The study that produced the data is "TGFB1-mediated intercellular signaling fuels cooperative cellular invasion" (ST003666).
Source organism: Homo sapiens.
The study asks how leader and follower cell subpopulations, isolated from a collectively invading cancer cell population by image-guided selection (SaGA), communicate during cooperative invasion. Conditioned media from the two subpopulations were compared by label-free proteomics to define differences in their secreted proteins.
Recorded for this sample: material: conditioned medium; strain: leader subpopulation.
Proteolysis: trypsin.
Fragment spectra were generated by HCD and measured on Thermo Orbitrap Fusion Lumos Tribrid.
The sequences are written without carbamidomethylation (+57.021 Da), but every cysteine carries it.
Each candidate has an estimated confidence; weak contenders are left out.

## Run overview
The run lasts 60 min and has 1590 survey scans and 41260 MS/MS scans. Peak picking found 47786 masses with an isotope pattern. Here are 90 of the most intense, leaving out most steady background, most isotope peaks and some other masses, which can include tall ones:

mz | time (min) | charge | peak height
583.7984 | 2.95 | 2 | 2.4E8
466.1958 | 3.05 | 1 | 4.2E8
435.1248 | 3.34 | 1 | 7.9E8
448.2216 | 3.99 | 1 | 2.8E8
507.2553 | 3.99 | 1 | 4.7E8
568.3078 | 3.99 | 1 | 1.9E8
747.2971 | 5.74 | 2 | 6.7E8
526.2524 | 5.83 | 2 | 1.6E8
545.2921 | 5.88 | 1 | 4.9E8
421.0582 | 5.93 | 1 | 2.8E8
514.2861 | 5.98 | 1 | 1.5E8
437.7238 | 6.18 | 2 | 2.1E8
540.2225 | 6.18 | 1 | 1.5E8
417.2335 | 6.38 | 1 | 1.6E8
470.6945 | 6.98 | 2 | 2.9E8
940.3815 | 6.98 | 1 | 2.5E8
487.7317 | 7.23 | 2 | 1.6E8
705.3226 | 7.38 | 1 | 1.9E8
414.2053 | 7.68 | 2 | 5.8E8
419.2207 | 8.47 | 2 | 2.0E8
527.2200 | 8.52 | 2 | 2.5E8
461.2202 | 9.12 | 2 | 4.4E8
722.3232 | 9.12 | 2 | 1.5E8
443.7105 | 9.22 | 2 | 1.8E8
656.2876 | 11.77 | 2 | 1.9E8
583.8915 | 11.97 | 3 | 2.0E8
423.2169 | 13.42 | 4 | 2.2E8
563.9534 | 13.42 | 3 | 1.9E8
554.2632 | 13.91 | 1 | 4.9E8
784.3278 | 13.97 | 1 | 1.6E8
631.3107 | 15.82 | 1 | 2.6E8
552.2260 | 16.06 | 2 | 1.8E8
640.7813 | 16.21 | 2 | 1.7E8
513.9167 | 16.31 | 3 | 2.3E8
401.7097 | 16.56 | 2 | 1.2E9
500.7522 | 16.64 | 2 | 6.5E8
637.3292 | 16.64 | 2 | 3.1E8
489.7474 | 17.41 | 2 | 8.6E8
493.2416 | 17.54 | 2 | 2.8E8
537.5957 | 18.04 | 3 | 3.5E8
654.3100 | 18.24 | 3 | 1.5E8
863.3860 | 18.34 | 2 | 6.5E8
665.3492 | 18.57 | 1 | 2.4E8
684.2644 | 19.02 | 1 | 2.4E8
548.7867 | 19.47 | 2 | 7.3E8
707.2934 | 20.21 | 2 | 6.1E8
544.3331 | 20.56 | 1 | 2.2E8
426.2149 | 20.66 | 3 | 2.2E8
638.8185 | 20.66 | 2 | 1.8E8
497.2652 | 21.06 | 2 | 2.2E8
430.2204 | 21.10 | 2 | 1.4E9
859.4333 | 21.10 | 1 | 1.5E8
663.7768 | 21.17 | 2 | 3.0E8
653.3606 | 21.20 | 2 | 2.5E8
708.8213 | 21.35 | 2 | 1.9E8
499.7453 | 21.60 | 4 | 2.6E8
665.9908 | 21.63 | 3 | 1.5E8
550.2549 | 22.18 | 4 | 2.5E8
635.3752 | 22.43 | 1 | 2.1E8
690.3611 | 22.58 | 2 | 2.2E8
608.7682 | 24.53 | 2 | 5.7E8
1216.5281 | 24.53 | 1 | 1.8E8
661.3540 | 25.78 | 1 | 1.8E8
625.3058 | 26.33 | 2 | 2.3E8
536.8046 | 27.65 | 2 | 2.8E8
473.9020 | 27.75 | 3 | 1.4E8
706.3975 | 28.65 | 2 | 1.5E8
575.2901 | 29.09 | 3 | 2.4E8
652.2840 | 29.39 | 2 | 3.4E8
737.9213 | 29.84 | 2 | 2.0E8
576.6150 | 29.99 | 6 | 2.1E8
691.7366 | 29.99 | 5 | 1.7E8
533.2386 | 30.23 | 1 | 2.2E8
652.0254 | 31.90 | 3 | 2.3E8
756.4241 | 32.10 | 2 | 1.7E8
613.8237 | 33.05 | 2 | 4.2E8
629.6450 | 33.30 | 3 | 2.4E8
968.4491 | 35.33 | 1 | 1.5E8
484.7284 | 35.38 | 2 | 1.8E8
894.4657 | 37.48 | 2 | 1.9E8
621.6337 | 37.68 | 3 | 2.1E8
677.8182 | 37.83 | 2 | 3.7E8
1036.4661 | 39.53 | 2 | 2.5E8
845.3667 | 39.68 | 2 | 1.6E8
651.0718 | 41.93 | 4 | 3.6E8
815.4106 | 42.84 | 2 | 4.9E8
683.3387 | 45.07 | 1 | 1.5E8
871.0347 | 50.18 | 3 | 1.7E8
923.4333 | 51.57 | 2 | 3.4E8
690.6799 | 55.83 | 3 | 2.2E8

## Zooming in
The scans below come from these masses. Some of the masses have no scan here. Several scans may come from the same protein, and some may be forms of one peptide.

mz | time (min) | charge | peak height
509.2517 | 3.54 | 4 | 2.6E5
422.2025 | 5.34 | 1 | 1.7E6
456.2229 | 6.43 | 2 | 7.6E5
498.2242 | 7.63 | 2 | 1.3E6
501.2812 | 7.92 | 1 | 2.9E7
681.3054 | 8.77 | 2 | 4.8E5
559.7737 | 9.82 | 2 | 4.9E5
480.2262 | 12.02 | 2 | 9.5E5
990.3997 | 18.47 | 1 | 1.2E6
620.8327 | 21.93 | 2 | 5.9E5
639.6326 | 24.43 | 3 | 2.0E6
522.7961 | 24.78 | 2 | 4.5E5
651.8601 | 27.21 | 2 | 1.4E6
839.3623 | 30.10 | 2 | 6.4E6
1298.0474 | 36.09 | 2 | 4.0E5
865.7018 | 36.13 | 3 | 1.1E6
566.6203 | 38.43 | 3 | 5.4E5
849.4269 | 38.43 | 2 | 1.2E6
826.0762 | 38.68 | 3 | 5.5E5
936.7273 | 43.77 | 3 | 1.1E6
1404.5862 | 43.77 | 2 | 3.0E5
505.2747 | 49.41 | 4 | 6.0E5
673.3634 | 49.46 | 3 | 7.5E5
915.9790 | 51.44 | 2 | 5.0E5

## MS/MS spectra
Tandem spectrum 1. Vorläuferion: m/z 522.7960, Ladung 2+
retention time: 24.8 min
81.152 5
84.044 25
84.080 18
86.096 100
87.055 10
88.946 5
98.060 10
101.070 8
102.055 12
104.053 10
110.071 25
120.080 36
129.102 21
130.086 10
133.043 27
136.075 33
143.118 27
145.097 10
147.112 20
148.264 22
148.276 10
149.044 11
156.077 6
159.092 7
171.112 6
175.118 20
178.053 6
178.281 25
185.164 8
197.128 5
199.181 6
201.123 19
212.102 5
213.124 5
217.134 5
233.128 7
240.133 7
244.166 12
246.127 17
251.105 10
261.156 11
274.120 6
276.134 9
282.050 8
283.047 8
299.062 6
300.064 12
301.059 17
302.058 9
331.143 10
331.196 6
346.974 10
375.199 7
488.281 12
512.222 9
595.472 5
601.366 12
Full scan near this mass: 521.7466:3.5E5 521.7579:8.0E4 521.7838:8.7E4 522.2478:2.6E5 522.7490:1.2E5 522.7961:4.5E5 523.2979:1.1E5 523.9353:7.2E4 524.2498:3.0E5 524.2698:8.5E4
Ranked matches:
1) GLCIIINNK - 0.95
From: Caspase-3 (CASP3, P42574)
Assignments: 84.080 imm K-NH3; 86.096 imm L/I; 87.055 imm N; 129.102 y1-H2O; 130.086 y1-NH3; 133.043 imm C(cam); 143.118 a2; 147.112 y1; 171.112 b2; 261.156 y2; 331.143 b3; 375.199 y3; 488.281 y4; 601.366 y5

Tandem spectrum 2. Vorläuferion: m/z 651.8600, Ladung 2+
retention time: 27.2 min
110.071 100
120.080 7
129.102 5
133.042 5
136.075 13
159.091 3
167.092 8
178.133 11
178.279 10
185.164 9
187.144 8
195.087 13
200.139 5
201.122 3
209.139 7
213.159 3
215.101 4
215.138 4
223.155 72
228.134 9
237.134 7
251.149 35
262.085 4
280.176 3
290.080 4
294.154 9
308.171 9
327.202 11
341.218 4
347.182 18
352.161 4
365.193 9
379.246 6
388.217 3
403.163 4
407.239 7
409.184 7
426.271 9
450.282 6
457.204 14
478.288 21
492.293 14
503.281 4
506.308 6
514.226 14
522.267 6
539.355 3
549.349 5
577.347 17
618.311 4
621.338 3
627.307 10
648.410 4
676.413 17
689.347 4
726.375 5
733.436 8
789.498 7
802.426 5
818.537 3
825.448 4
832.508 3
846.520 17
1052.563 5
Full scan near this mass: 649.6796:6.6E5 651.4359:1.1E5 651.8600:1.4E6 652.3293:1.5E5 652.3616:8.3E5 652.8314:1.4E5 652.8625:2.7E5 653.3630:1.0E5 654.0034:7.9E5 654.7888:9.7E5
Ranked matches: unassigned

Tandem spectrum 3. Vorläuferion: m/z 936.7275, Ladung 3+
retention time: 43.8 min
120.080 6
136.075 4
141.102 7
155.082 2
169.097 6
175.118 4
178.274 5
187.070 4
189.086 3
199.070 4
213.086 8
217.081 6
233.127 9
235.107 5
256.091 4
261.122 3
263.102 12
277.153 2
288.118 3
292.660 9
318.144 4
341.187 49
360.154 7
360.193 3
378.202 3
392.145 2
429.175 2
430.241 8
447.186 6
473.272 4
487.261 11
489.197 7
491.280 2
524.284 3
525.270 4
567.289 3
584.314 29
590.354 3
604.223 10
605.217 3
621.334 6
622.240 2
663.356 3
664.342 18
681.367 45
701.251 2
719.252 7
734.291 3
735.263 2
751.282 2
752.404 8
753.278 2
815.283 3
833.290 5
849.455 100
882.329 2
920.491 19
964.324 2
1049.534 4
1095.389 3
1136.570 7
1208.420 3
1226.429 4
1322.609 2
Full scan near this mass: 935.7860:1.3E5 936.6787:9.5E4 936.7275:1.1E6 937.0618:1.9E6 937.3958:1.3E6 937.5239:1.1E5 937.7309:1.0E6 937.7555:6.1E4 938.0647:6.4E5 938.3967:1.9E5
Ranked matches:
1) FDMPDFEDDGGPYGESEAPAPPGPGTR - 0.99
From: Latent-transforming growth factor beta-binding protein 4 (LTBP4, Q8N2S1)
Assignments: 120.080 imm F; 136.075 imm Y; 141.102 internal AP-CO; 155.082 internal GP; 169.097 internal AP; 175.118 y1; 187.070 internal GE; 189.086 internal ES-CO; 199.070 internal ES-H2O; 213.086 internal PD; 217.081 internal ES; 233.127 internal PY-CO; 235.107 a2; 261.122 internal PY; 263.102 b2; 288.118 internal SEA; 292.660 y6²⁺; 318.144 internal GPY; 341.187 y7²⁺; 360.154 internal PDF; 392.145 internal DFE; 430.241 y4; 447.186 internal PYGE; 487.261 y5; 489.197 internal PDFE; 525.270 y11²⁺; 567.289 y6-NH3; 584.314 y6; 604.223 internal PDFED; 663.356 y7-H2O; 664.342 y7-NH3; 681.367 y7; 719.252 internal PDFEDD; 752.404 y8; 849.455 y9; 882.329 b7; 920.491 y10; 1049.534 y11; 1136.570 y12; 1208.420 b11-H2O; 1226.429 b11

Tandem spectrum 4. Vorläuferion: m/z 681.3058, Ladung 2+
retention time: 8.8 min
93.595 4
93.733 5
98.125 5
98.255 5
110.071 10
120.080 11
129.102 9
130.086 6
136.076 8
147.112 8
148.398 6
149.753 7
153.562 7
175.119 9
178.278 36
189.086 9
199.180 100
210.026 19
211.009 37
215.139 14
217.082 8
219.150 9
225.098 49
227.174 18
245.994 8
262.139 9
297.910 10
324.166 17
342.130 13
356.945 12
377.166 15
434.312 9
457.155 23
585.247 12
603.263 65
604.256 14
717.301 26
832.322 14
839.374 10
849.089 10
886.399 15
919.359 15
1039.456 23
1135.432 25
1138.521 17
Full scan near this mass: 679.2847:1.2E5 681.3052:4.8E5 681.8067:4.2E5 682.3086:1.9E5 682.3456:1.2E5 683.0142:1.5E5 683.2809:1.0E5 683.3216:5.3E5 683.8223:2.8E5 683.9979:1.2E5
Ranked matches:
1) LISESDNPEDDK - 0.99
From: Semaphorin-3A (SEMA3A, Q14563)
Assignments: 129.102 y1-H2O; 130.086 y1-NH3; 147.112 y1; 189.086 internal SE-CO; 199.180 a2; 217.082 internal SE; 227.174 b2; 262.139 y2; 342.130 internal PED; 377.166 y3; 457.155 internal PEDD; 585.247 y5-H2O; 603.263 y5; 717.301 y6; 832.322 y7; 839.374 b8-NH3; 919.359 y8; 1135.432 y10

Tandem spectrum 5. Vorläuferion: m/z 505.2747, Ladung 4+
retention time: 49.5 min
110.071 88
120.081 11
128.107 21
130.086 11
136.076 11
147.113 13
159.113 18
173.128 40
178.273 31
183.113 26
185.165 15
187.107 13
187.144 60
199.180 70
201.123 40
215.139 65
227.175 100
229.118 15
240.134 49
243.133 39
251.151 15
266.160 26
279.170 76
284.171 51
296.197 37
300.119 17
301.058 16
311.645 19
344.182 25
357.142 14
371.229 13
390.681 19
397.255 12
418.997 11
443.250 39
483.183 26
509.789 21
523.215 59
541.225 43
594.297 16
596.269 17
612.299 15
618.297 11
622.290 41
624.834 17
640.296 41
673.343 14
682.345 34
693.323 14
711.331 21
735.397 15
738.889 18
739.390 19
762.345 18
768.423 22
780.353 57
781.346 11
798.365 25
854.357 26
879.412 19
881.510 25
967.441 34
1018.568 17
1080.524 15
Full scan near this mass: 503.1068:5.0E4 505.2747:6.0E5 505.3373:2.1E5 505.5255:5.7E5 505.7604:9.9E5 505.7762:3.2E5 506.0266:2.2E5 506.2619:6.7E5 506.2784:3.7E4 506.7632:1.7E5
Ranked matches:
1) VTLEVIDTEHLEELLHK - 0.99
From: Semaphorin-3A (SEMA3A, Q14563)
Assignments: 110.071 imm H; 130.086 y1-NH3; 147.113 y1; 173.128 a2; 183.113 b2-H2O; 201.123 b2; 266.160 y2-H2O; 284.171 y2; 296.197 b3-H2O; 344.182 internal TLE; 397.255 y3; 443.250 b4; 483.183 internal DTEH; 509.789 y8²⁺; 624.834 y10²⁺; 673.343 y11-H2O²⁺; 682.345 y11²⁺; 738.889 y12²⁺; 739.390 y12²⁺ iso1; 768.423 y6; 881.510 y7; 1018.568 y8

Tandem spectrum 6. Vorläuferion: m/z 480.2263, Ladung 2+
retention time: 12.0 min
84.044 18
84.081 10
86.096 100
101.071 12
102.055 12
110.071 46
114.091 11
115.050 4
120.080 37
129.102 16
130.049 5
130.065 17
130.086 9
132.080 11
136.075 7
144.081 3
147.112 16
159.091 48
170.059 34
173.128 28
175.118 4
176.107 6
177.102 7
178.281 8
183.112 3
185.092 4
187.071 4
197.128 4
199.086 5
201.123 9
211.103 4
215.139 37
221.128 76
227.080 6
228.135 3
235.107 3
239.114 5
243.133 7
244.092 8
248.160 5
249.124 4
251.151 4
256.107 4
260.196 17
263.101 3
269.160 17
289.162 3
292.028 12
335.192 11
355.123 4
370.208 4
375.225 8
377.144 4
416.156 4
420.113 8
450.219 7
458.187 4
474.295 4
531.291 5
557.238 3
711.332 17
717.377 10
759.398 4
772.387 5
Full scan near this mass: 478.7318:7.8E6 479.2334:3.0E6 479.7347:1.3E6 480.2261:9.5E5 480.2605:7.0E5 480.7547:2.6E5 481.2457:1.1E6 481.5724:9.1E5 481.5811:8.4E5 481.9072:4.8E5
Ranked matches:
1) TFGGFDSTK - 0.99
From: Semaphorin-3A (SEMA3A, Q14563)
Assignments: 84.081 imm K-NH3; 120.080 imm F; 129.102 y1-H2O; 130.086 y1-NH3; 147.112 y1; 221.128 a2; 248.160 y2; 249.124 b2; 335.192 y3; 377.144 internal GGFD; 450.219 y4; 711.332 y7

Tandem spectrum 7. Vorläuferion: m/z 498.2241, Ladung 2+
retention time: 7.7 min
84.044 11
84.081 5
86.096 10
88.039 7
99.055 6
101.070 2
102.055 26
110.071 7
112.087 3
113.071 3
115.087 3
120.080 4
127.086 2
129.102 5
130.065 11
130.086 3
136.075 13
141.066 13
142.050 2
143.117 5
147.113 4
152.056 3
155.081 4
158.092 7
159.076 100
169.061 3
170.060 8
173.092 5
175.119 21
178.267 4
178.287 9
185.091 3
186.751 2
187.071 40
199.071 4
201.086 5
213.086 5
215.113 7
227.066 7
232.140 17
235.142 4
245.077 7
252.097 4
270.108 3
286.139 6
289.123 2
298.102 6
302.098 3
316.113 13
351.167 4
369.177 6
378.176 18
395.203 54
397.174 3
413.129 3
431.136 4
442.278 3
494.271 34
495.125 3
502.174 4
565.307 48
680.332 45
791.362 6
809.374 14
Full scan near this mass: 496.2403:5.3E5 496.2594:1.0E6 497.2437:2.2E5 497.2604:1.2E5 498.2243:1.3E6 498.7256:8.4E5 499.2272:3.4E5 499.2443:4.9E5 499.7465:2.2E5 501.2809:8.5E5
Ranked matches:
1) DAEDAVYGR - 0.99
From: Serine/arginine-rich splicing factor 1 (SRSF1, Q07955)
Assignments: 84.044 imm E-H2O; 88.039 a1; 102.055 imm E; 112.087 imm R-NH3; 136.075 imm Y; 158.092 y1-NH3; 159.076 a2; 169.061 b2-H2O; 173.092 internal AE-CO; 175.119 y1; 187.071 b2; 201.086 internal AE; 215.113 y2-NH3; 227.066 internal ED-H2O; 232.140 y2; 245.077 internal ED; 286.139 internal DAV; 298.102 b3-H2O; 316.113 b3; 378.176 y3-NH3; 395.203 y3; 413.129 b4-H2O; 431.136 b4; 494.271 y4; 502.174 b5; 565.307 y5; 680.332 y6; 791.362 y7-H2O; 809.374 y7

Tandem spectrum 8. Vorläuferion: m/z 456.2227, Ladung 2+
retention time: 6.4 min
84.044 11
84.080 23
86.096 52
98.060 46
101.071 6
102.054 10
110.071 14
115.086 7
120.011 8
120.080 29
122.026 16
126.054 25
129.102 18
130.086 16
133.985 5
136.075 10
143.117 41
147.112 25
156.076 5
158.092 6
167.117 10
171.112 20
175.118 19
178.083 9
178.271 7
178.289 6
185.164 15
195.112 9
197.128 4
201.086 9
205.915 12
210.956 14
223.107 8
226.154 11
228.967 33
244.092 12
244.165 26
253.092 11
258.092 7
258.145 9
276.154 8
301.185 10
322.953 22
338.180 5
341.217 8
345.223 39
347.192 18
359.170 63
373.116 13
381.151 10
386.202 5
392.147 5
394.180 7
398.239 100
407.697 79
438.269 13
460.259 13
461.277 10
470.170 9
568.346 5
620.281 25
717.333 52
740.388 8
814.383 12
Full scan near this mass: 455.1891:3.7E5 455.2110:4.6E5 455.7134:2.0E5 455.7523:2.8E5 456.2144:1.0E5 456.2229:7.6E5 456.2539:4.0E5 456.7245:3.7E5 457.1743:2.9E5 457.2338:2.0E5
Ranked matches:
1) PPPCDLGR - 0.99
From: Latent-transforming growth factor beta-binding protein 4 (LTBP4, Q8N2S1)
Assignments: 86.096 imm L/I; 158.092 y1-NH3; 167.117 a2; 175.118 y1; 195.112 b2; 345.223 y3; 359.170 y6²⁺; 373.116 internal PCD; 407.697 y7²⁺; 470.170 internal PPCD; 620.281 y5; 717.333 y6; 814.383 y7

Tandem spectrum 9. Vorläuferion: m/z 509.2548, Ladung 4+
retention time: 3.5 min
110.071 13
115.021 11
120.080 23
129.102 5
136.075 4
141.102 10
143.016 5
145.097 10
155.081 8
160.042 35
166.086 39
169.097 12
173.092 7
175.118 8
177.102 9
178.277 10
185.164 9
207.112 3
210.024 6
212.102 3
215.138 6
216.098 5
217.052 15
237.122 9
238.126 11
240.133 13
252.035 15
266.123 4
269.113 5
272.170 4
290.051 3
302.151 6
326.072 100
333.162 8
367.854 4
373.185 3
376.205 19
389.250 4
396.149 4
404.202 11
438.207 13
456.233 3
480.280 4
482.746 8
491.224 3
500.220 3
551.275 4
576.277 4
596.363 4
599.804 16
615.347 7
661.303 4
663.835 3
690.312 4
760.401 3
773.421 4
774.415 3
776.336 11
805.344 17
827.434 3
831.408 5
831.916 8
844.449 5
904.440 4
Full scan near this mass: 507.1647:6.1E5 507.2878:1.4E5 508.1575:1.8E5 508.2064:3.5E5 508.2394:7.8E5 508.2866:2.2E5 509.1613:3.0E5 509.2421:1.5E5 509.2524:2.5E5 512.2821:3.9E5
Ranked matches:
1) PGFAPTHQPHHCAPARPR - 0.99
From: Latent-transforming growth factor beta-binding protein 4 (LTBP4, Q8N2S1)
Assignments: 110.071 imm H; 120.080 imm F; 155.081 b2; 175.118 y1; 272.170 y2; 302.151 b3; 367.854 y9³⁺; 373.185 b4; 482.746 y8²⁺; 551.275 y9²⁺; 596.363 y5; 599.804 y10²⁺; 663.835 y11²⁺; 827.434 y7; 831.408 y14²⁺; 831.916 y14²⁺ iso1

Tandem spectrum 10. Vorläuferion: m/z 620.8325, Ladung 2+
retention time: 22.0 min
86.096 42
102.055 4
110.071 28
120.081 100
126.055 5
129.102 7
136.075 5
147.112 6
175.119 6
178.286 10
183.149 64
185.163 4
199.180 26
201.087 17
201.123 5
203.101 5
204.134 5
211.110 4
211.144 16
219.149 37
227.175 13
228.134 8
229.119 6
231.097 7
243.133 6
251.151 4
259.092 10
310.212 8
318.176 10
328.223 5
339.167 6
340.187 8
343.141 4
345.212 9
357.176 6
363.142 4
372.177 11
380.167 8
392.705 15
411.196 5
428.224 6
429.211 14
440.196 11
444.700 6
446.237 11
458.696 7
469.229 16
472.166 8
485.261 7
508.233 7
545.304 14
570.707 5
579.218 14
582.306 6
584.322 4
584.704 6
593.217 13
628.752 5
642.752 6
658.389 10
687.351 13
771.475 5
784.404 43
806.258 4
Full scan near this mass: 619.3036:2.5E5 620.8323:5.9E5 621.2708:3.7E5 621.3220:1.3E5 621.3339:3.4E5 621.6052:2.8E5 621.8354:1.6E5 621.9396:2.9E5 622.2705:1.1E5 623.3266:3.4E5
Ranked matches:
1) LLTEPPMNPTK - 0.99
From: Actin-related protein 2 (ACTR2, P61160)
Assignments: 86.096 imm L/I; 102.055 imm E; 129.102 y1-H2O; 147.112 y1; 199.180 a2; 227.175 b2; 310.212 b3-H2O; 328.223 b3; 343.141 internal PMN; 345.212 y3; 392.705 y7²⁺; 440.196 internal PPMN; 687.351 y6; 784.404 y7

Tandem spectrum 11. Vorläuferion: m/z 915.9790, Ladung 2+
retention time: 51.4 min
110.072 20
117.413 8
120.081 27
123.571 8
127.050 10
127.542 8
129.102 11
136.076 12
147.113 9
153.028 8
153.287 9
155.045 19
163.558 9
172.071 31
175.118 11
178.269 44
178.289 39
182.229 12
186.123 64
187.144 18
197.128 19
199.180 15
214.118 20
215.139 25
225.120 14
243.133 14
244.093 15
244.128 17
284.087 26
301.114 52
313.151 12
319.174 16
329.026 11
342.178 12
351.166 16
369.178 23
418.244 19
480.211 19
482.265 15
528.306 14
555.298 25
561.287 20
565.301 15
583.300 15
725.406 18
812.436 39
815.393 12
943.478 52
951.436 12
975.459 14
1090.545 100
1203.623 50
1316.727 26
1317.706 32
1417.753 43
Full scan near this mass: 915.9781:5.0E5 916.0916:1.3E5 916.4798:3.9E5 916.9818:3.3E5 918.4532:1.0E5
Ranked matches:
1) GNEITLLFMSGIHVSGR - 0.99
From: Discoidin, CUB and LCCL domain-containing protein 2 (DCBLD2, Q96PD2)
Assignments: 110.072 imm H; 120.081 imm F; 155.045 b2-NH3; 172.071 b2; 175.118 y1; 187.144 internal IT-CO; 197.128 internal IT-H2O; 215.139 internal IT; 243.133 internal EI; 244.093 internal NE; 244.128 internal VSG; 284.087 b3-NH3; 301.114 b3; 319.174 y3; 418.244 y4; 555.298 y5; 725.406 y7; 812.436 y8; 943.478 y9; 1090.545 y10; 1203.623 y11; 1316.727 y12; 1417.753 y13

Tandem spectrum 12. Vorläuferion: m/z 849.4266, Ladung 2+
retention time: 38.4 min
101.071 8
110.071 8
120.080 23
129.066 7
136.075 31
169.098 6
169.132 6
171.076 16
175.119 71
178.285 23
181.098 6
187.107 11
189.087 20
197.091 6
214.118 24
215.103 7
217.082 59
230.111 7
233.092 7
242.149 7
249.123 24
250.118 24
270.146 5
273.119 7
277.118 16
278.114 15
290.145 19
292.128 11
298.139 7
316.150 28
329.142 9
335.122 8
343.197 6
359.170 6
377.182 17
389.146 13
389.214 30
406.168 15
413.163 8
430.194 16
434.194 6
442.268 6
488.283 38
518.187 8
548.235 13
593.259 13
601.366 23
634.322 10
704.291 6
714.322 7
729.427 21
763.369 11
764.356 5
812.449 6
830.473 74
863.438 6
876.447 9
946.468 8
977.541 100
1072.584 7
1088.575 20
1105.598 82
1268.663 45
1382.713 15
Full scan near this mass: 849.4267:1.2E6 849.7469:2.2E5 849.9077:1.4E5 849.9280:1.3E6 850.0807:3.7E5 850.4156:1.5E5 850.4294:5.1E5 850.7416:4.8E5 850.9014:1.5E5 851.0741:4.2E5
Ranked matches:
1) TDVNYQFTQIVVDR - 0.99
From: Semaphorin-3A (SEMA3A, Q14563)
Assignments: 101.071 imm Q; 120.080 imm F; 136.075 imm Y; 175.119 y1; 187.107 internal DV-CO; 189.087 a2; 214.118 internal VN; 215.103 internal DV; 217.082 b2; 230.111 internal TQ; 242.149 internal QI; 249.123 internal FT; 250.118 internal NY-CO; 273.119 y2-NH3; 278.114 internal NY; 290.145 y2; 292.128 internal YQ; 298.139 b3-H2O; 316.150 b3; 343.197 internal TQI; 377.182 internal VNY; 389.214 y3; 413.163 b4-NH3; 430.194 b4; 442.268 internal TQIV; 488.283 y4; 593.259 b5; 601.366 y5; 704.291 b6-NH3; 729.427 y6; 830.473 y7; 977.541 y8; 1088.575 y9-NH3; 1105.598 y9; 1268.663 y10; 1382.713 y11

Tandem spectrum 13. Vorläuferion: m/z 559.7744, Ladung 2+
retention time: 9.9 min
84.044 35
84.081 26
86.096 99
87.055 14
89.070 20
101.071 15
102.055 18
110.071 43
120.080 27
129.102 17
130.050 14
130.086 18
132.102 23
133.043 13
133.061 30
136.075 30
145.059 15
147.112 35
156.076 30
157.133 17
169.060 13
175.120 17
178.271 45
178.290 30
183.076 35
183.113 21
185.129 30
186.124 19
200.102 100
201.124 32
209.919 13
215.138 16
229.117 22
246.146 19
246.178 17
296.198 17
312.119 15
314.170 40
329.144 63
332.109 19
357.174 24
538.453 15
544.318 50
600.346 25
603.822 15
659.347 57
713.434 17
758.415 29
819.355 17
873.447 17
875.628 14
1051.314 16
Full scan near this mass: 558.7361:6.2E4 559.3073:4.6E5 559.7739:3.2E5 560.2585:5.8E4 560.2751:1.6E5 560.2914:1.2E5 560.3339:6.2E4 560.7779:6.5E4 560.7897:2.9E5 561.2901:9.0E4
Ranked matches:
1) SGTDVDAANLR - 0.99
From: Caspase-3 (CASP3, P42574)
Assignments: 86.096 imm L/I; 87.055 imm N; 145.059 b2; 175.120 y1; 357.174 internal VDAA; 544.318 y5; 659.347 y6; 758.415 y7; 873.447 y8

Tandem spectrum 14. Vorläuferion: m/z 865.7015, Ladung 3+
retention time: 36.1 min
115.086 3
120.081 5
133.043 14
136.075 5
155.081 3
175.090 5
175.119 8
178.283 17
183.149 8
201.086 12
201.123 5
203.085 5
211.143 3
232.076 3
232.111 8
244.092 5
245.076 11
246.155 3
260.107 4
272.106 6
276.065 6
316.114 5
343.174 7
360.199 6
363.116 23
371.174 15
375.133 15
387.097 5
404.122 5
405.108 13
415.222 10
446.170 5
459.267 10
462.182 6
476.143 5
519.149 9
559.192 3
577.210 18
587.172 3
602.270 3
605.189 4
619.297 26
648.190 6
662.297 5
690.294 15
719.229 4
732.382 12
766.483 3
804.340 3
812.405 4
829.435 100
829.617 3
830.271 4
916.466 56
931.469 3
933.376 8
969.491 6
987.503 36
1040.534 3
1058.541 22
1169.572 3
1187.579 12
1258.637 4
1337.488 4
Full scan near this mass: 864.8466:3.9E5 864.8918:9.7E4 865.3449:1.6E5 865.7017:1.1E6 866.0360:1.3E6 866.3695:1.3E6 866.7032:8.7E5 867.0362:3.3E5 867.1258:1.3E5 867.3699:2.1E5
Ranked matches:
1) MACVDINECDEAEAASPLCVNAR - 0.99
From: Latent-transforming growth factor beta-binding protein 4 (LTBP4, Q8N2S1)
Assignments: 133.043 imm C(cam); 175.090 a2; 175.119 y1; 183.149 internal PL-CO; 201.086 internal EA; 203.085 b2; 211.143 internal PL; 232.076 internal AC; 232.111 internal CV-CO; 244.092 internal NE; 245.076 internal DE; 246.155 y2; 260.107 internal CV; 276.065 internal CD; 316.114 internal DEA; 343.174 y3-NH3; 360.199 y3; 363.116 b3; 371.174 internal PLC; 375.133 internal CVD; 387.097 internal ECD-H2O; 404.122 internal NEC; 405.108 internal ECD; 415.222 y7²⁺; 446.170 internal ACVD; 459.267 y4; 462.182 b4; 476.143 internal CDEA; 519.149 internal NECD; 577.210 b5; 602.270 y5-NH3; 619.297 y5; 662.297 a6; 690.294 b6; 732.382 y6; 804.340 b7; 812.405 y7-NH3; 829.435 y7; 916.466 y8; 933.376 b8; 969.491 y9-H2O; 987.503 y9; 1040.534 y10-H2O; 1058.541 y10; 1169.572 y11-H2O; 1187.579 y11; 1337.488 b11

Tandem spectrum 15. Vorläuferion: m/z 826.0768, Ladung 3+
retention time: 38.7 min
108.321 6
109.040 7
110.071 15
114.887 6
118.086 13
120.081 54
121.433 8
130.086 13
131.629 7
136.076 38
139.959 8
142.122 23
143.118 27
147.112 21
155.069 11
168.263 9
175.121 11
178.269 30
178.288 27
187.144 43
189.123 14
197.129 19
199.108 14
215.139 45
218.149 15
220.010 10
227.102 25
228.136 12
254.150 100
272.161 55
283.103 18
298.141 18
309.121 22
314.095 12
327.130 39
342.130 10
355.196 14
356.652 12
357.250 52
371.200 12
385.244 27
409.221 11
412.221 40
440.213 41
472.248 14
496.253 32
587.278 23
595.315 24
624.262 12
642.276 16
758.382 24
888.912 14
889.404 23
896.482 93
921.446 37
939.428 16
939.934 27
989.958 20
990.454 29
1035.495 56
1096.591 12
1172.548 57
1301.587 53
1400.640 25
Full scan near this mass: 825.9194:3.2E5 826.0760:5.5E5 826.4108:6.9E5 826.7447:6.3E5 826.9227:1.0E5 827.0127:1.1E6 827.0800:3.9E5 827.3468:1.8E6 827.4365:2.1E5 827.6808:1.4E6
Ranked matches:
1) ITGIITTGSTMVEHNYYVSAYR - 0.99
From: Discoidin, CUB and LCCL domain-containing protein 2 (DCBLD2, Q96PD2)
Assignments: 110.071 imm H; 136.076 imm Y; 175.121 y1; 187.144 a2; 197.129 b2-H2O; 215.139 b2; 254.150 b3-H2O; 272.161 b3; 357.250 a4; 385.244 b4; 409.221 y3; 496.253 y4; 595.315 y5; 758.382 y6; 888.912 y15²⁺; 921.446 y7; 939.428 y16²⁺; 939.934 y16²⁺ iso1; 989.958 y17²⁺; 990.454 y17²⁺ iso1; 1035.495 y8; 1172.548 y9; 1301.587 y10; 1400.640 y11

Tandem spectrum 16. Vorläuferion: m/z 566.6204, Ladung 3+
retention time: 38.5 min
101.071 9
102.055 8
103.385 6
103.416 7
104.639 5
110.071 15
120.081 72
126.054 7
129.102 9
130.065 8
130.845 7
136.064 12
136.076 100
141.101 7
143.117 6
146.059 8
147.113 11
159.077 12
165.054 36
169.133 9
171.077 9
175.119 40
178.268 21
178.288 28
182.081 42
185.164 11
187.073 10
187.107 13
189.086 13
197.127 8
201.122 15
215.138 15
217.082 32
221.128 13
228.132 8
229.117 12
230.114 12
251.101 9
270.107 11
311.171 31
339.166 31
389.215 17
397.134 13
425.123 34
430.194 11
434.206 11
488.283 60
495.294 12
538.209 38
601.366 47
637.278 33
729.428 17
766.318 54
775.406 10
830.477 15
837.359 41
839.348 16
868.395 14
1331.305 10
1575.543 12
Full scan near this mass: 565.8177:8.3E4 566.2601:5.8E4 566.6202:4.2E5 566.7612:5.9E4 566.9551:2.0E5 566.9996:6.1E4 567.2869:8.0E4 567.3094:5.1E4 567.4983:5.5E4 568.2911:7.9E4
The same neutral mass as scan 12, at another charge and at about the same time. The peaks in common include that scan's b2, b4, y1, y3, y4, y5, y6 and y7.
Ranked matches:
1) TDVNYQFTQIVVDR - 0.99
From: Semaphorin-3A (SEMA3A, Q14563)
Assignments: 101.071 imm Q; 120.081 imm F; 136.076 imm Y; 175.119 y1; 189.086 a2; 217.082 b2; 389.215 y3; 430.194 b4; 488.283 y4; 601.366 y5; 729.428 y6; 830.477 y7; 868.395 b7

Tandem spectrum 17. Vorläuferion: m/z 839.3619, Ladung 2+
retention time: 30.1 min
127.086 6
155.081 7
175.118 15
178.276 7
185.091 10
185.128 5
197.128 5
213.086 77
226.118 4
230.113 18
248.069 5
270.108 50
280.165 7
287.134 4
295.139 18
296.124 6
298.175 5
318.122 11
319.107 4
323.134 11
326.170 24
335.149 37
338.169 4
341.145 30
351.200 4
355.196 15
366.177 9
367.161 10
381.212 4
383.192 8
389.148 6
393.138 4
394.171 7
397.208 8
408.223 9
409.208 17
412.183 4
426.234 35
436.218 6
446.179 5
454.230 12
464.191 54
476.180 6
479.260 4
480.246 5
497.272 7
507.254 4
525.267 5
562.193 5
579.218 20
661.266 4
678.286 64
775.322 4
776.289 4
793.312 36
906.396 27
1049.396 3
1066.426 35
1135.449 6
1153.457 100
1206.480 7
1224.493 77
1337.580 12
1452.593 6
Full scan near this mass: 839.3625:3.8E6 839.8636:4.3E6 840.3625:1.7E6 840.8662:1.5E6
Ranked matches:
1) AGPDLASCLDVDECR - 0.99
From: Latent-transforming growth factor beta-binding protein 4 (LTBP4, Q8N2S1)
Assignments: 127.086 internal GP-CO; 155.081 internal GP; 175.118 y1; 185.091 internal PD-CO; 185.128 internal LA; 213.086 internal PD; 226.118 b3; 248.069 internal SC; 270.108 internal GPD; 318.122 y2-NH3; 319.107 internal ASC; 323.134 b4-H2O; 326.170 internal PDL; 335.149 y2; 341.145 b4; 383.192 internal GPDL; 389.148 internal CLD; 397.208 internal PDLA; 426.234 a5; 436.218 b5-H2O; 446.179 y3-H2O; 454.230 b5; 464.191 y3; 476.180 internal SCLD; 497.272 a6; 507.254 b6-H2O; 525.267 b6; 562.193 y4-NH3; 579.218 y4; 661.266 y5-NH3; 678.286 y5; 776.289 y6-NH3; 793.312 y6; 906.396 y7; 1049.396 y8-NH3; 1066.426 y8; 1135.449 y9-H2O; 1153.457 y9; 1206.480 y10-H2O; 1224.493 y10; 1337.580 y11; 1452.593 y12

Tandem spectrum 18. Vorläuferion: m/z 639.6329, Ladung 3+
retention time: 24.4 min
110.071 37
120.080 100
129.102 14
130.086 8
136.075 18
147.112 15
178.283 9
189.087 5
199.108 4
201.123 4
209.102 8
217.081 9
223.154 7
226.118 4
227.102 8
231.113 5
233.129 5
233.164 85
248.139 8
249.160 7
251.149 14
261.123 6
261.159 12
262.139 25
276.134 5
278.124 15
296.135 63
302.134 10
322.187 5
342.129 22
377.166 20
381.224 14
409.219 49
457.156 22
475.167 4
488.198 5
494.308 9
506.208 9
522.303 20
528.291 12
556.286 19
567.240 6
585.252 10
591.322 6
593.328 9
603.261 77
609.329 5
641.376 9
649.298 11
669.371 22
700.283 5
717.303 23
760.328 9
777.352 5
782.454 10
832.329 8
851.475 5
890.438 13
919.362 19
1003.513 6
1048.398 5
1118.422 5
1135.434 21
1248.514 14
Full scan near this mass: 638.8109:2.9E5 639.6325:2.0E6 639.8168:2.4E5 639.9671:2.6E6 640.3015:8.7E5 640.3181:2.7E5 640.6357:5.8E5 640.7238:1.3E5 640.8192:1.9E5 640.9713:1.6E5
Relative to scan 4, the neutral mass is about 555.28 Da heavier. Shared peaks include scan 4's y1, y2, y3, y5, y6, y7, y8 and y10. Moved by the same mass: that scan's b2 to 782.454 (b7 here).
Ranked matches:
1) FISAHLISESDNPEDDK - 0.99
From: Semaphorin-3A (SEMA3A, Q14563)
Assignments: 110.071 imm H; 120.080 imm F; 129.102 y1-H2O; 130.086 y1-NH3; 147.112 y1; 189.087 y3²⁺; 199.108 internal PE-CO; 201.123 internal IS; 209.102 internal AH; 217.081 internal SE; 223.154 internal HL-CO; 227.102 internal PE; 233.164 a2; 251.149 internal HL; 261.159 b2; 262.139 y2; 278.124 internal SAH-H2O; 296.135 internal SAH; 302.134 y5²⁺; 322.187 internal AHL; 342.129 internal PED; 377.166 y3; 409.219 internal ISAH; 457.156 internal PEDD; 488.198 y4-H2O; 506.208 y4; 528.291 a5; 556.286 b5; 585.252 y5-H2O; 603.261 y5; 641.376 a6; 669.371 b6; 700.283 y6-NH3; 717.303 y6; 782.454 b7; 832.329 y7; 851.475 b8-H2O; 919.362 y8; 1048.398 y9; 1135.434 y10; 1248.514 y11

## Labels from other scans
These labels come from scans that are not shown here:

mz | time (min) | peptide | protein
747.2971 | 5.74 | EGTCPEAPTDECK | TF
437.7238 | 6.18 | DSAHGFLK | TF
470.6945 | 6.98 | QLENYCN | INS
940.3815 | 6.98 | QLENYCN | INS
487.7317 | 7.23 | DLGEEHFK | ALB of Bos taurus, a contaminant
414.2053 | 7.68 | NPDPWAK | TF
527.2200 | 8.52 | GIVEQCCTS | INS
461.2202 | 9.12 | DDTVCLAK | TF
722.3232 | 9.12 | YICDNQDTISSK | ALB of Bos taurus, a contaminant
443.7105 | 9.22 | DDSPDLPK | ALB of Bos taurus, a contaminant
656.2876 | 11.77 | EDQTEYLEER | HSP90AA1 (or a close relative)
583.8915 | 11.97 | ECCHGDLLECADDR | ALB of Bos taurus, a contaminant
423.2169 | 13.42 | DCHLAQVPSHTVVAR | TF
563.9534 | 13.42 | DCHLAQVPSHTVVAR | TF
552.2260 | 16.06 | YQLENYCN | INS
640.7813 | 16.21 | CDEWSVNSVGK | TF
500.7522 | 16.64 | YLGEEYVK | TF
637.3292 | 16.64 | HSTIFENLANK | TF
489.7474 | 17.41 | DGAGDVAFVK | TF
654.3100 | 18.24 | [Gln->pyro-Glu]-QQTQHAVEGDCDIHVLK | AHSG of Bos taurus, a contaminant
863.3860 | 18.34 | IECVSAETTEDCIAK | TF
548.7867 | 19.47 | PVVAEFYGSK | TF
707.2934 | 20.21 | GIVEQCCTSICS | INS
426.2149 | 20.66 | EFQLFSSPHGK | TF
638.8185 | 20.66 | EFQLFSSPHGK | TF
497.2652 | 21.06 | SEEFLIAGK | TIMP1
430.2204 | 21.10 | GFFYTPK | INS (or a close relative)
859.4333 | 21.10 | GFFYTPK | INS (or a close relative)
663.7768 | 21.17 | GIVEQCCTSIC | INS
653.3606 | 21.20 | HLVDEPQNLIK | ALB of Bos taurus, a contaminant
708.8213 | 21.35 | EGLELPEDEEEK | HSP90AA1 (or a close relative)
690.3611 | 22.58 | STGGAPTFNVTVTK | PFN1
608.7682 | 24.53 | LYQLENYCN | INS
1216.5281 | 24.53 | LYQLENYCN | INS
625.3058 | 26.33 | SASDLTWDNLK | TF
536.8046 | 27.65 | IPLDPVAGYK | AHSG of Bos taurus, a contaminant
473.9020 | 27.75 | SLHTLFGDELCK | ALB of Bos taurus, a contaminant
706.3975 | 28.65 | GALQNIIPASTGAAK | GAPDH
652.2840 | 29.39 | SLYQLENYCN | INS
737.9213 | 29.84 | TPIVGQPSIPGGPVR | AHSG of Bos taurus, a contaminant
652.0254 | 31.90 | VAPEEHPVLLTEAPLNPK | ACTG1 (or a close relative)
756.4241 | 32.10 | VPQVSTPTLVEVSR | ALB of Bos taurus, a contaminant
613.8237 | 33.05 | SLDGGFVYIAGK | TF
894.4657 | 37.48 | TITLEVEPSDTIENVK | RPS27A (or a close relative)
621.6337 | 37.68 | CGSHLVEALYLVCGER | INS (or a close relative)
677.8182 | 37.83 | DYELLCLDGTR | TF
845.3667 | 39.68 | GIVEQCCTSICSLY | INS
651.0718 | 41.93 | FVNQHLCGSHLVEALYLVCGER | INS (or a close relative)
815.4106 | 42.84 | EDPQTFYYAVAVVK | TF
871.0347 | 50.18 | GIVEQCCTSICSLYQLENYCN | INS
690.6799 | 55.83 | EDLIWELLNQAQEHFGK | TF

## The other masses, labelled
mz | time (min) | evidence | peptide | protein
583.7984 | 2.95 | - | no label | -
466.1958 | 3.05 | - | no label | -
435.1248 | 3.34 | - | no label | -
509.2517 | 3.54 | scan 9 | PGFAPTHQPHHCAPARPR | LTBP4
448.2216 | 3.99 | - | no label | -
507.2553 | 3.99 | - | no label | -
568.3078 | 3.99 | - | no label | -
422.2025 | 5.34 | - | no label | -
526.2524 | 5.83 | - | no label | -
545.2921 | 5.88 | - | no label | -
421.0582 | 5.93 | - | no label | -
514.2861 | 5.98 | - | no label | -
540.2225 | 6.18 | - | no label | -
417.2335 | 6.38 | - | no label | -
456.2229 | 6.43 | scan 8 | PPPCDLGR | LTBP4
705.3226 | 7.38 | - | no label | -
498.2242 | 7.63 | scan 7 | DAEDAVYGR | SRSF1
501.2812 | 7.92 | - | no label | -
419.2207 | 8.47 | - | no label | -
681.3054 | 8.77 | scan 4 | LISESDNPEDDK | SEMA3A
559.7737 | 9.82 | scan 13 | SGTDVDAANLR | CASP3
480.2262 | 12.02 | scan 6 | TFGGFDSTK | SEMA3A
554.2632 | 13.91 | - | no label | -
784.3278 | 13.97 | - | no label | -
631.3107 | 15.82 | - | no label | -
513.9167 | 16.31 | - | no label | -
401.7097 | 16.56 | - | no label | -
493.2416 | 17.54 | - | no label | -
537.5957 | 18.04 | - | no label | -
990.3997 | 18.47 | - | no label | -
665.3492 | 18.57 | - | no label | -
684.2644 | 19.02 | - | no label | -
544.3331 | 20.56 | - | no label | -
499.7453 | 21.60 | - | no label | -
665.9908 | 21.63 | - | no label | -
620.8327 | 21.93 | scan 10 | LLTEPPMNPTK | ACTR2
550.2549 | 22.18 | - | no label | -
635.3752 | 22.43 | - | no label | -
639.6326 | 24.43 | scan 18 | FISAHLISESDNPEDDK | SEMA3A
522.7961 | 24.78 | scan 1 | GLCIIINNK | CASP3
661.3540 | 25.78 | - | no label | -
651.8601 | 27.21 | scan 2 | no label | -
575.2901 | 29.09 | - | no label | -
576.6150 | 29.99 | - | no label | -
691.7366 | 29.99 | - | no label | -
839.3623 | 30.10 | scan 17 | AGPDLASCLDVDECR | LTBP4
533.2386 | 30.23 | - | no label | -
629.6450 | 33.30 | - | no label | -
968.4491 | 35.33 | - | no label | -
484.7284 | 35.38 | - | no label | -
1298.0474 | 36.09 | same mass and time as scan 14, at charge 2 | MACVDINECDEAEAASPLCVNAR | LTBP4
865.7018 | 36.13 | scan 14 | MACVDINECDEAEAASPLCVNAR | LTBP4
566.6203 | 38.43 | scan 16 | TDVNYQFTQIVVDR | SEMA3A
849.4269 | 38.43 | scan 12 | TDVNYQFTQIVVDR | SEMA3A
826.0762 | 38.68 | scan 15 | ITGIITTGSTMVEHNYYVSAYR | DCBLD2
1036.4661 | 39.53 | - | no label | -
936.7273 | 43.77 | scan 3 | FDMPDFEDDGGPYGESEAPAPPGPGTR | LTBP4
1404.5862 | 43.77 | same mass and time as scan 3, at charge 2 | FDMPDFEDDGGPYGESEAPAPPGPGTR | LTBP4
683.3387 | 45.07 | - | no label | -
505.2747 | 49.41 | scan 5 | VTLEVIDTEHLEELLHK | SEMA3A
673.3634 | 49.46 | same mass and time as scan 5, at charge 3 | VTLEVIDTEHLEELLHK | SEMA3A
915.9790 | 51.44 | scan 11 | GNEITLLFMSGIHVSGR | DCBLD2
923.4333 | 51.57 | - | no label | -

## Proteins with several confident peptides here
- Scans 1 and 13: 2 peptides of Caspase-3 (CASP3, P42574). These scans cover residues 45-53 and 65-75 of its 277 residues.
- Scans 3, 8, 9, 14 and 17: 5 peptides of Latent-transforming growth factor beta-binding protein 4 (LTBP4, Q8N2S1). These scans cover residues 637-644, 952-966, 1471-1497, 1570-1592 and 1606-1623 of its 1624 residues.
- Scans 4, 5, 6, 12, 16 and 18: 5 peptides of Semaphorin-3A (SEMA3A, Q14563). These scans cover residues 226-242, 385-393, 425-438 and 663-679 of its 771 residues.
- Scans 11 and 15: 2 peptides of Discoidin, CUB and LCCL domain-containing protein 2 (DCBLD2, Q96PD2). These scans cover residues 162-178 and 361-382 of its 775 residues.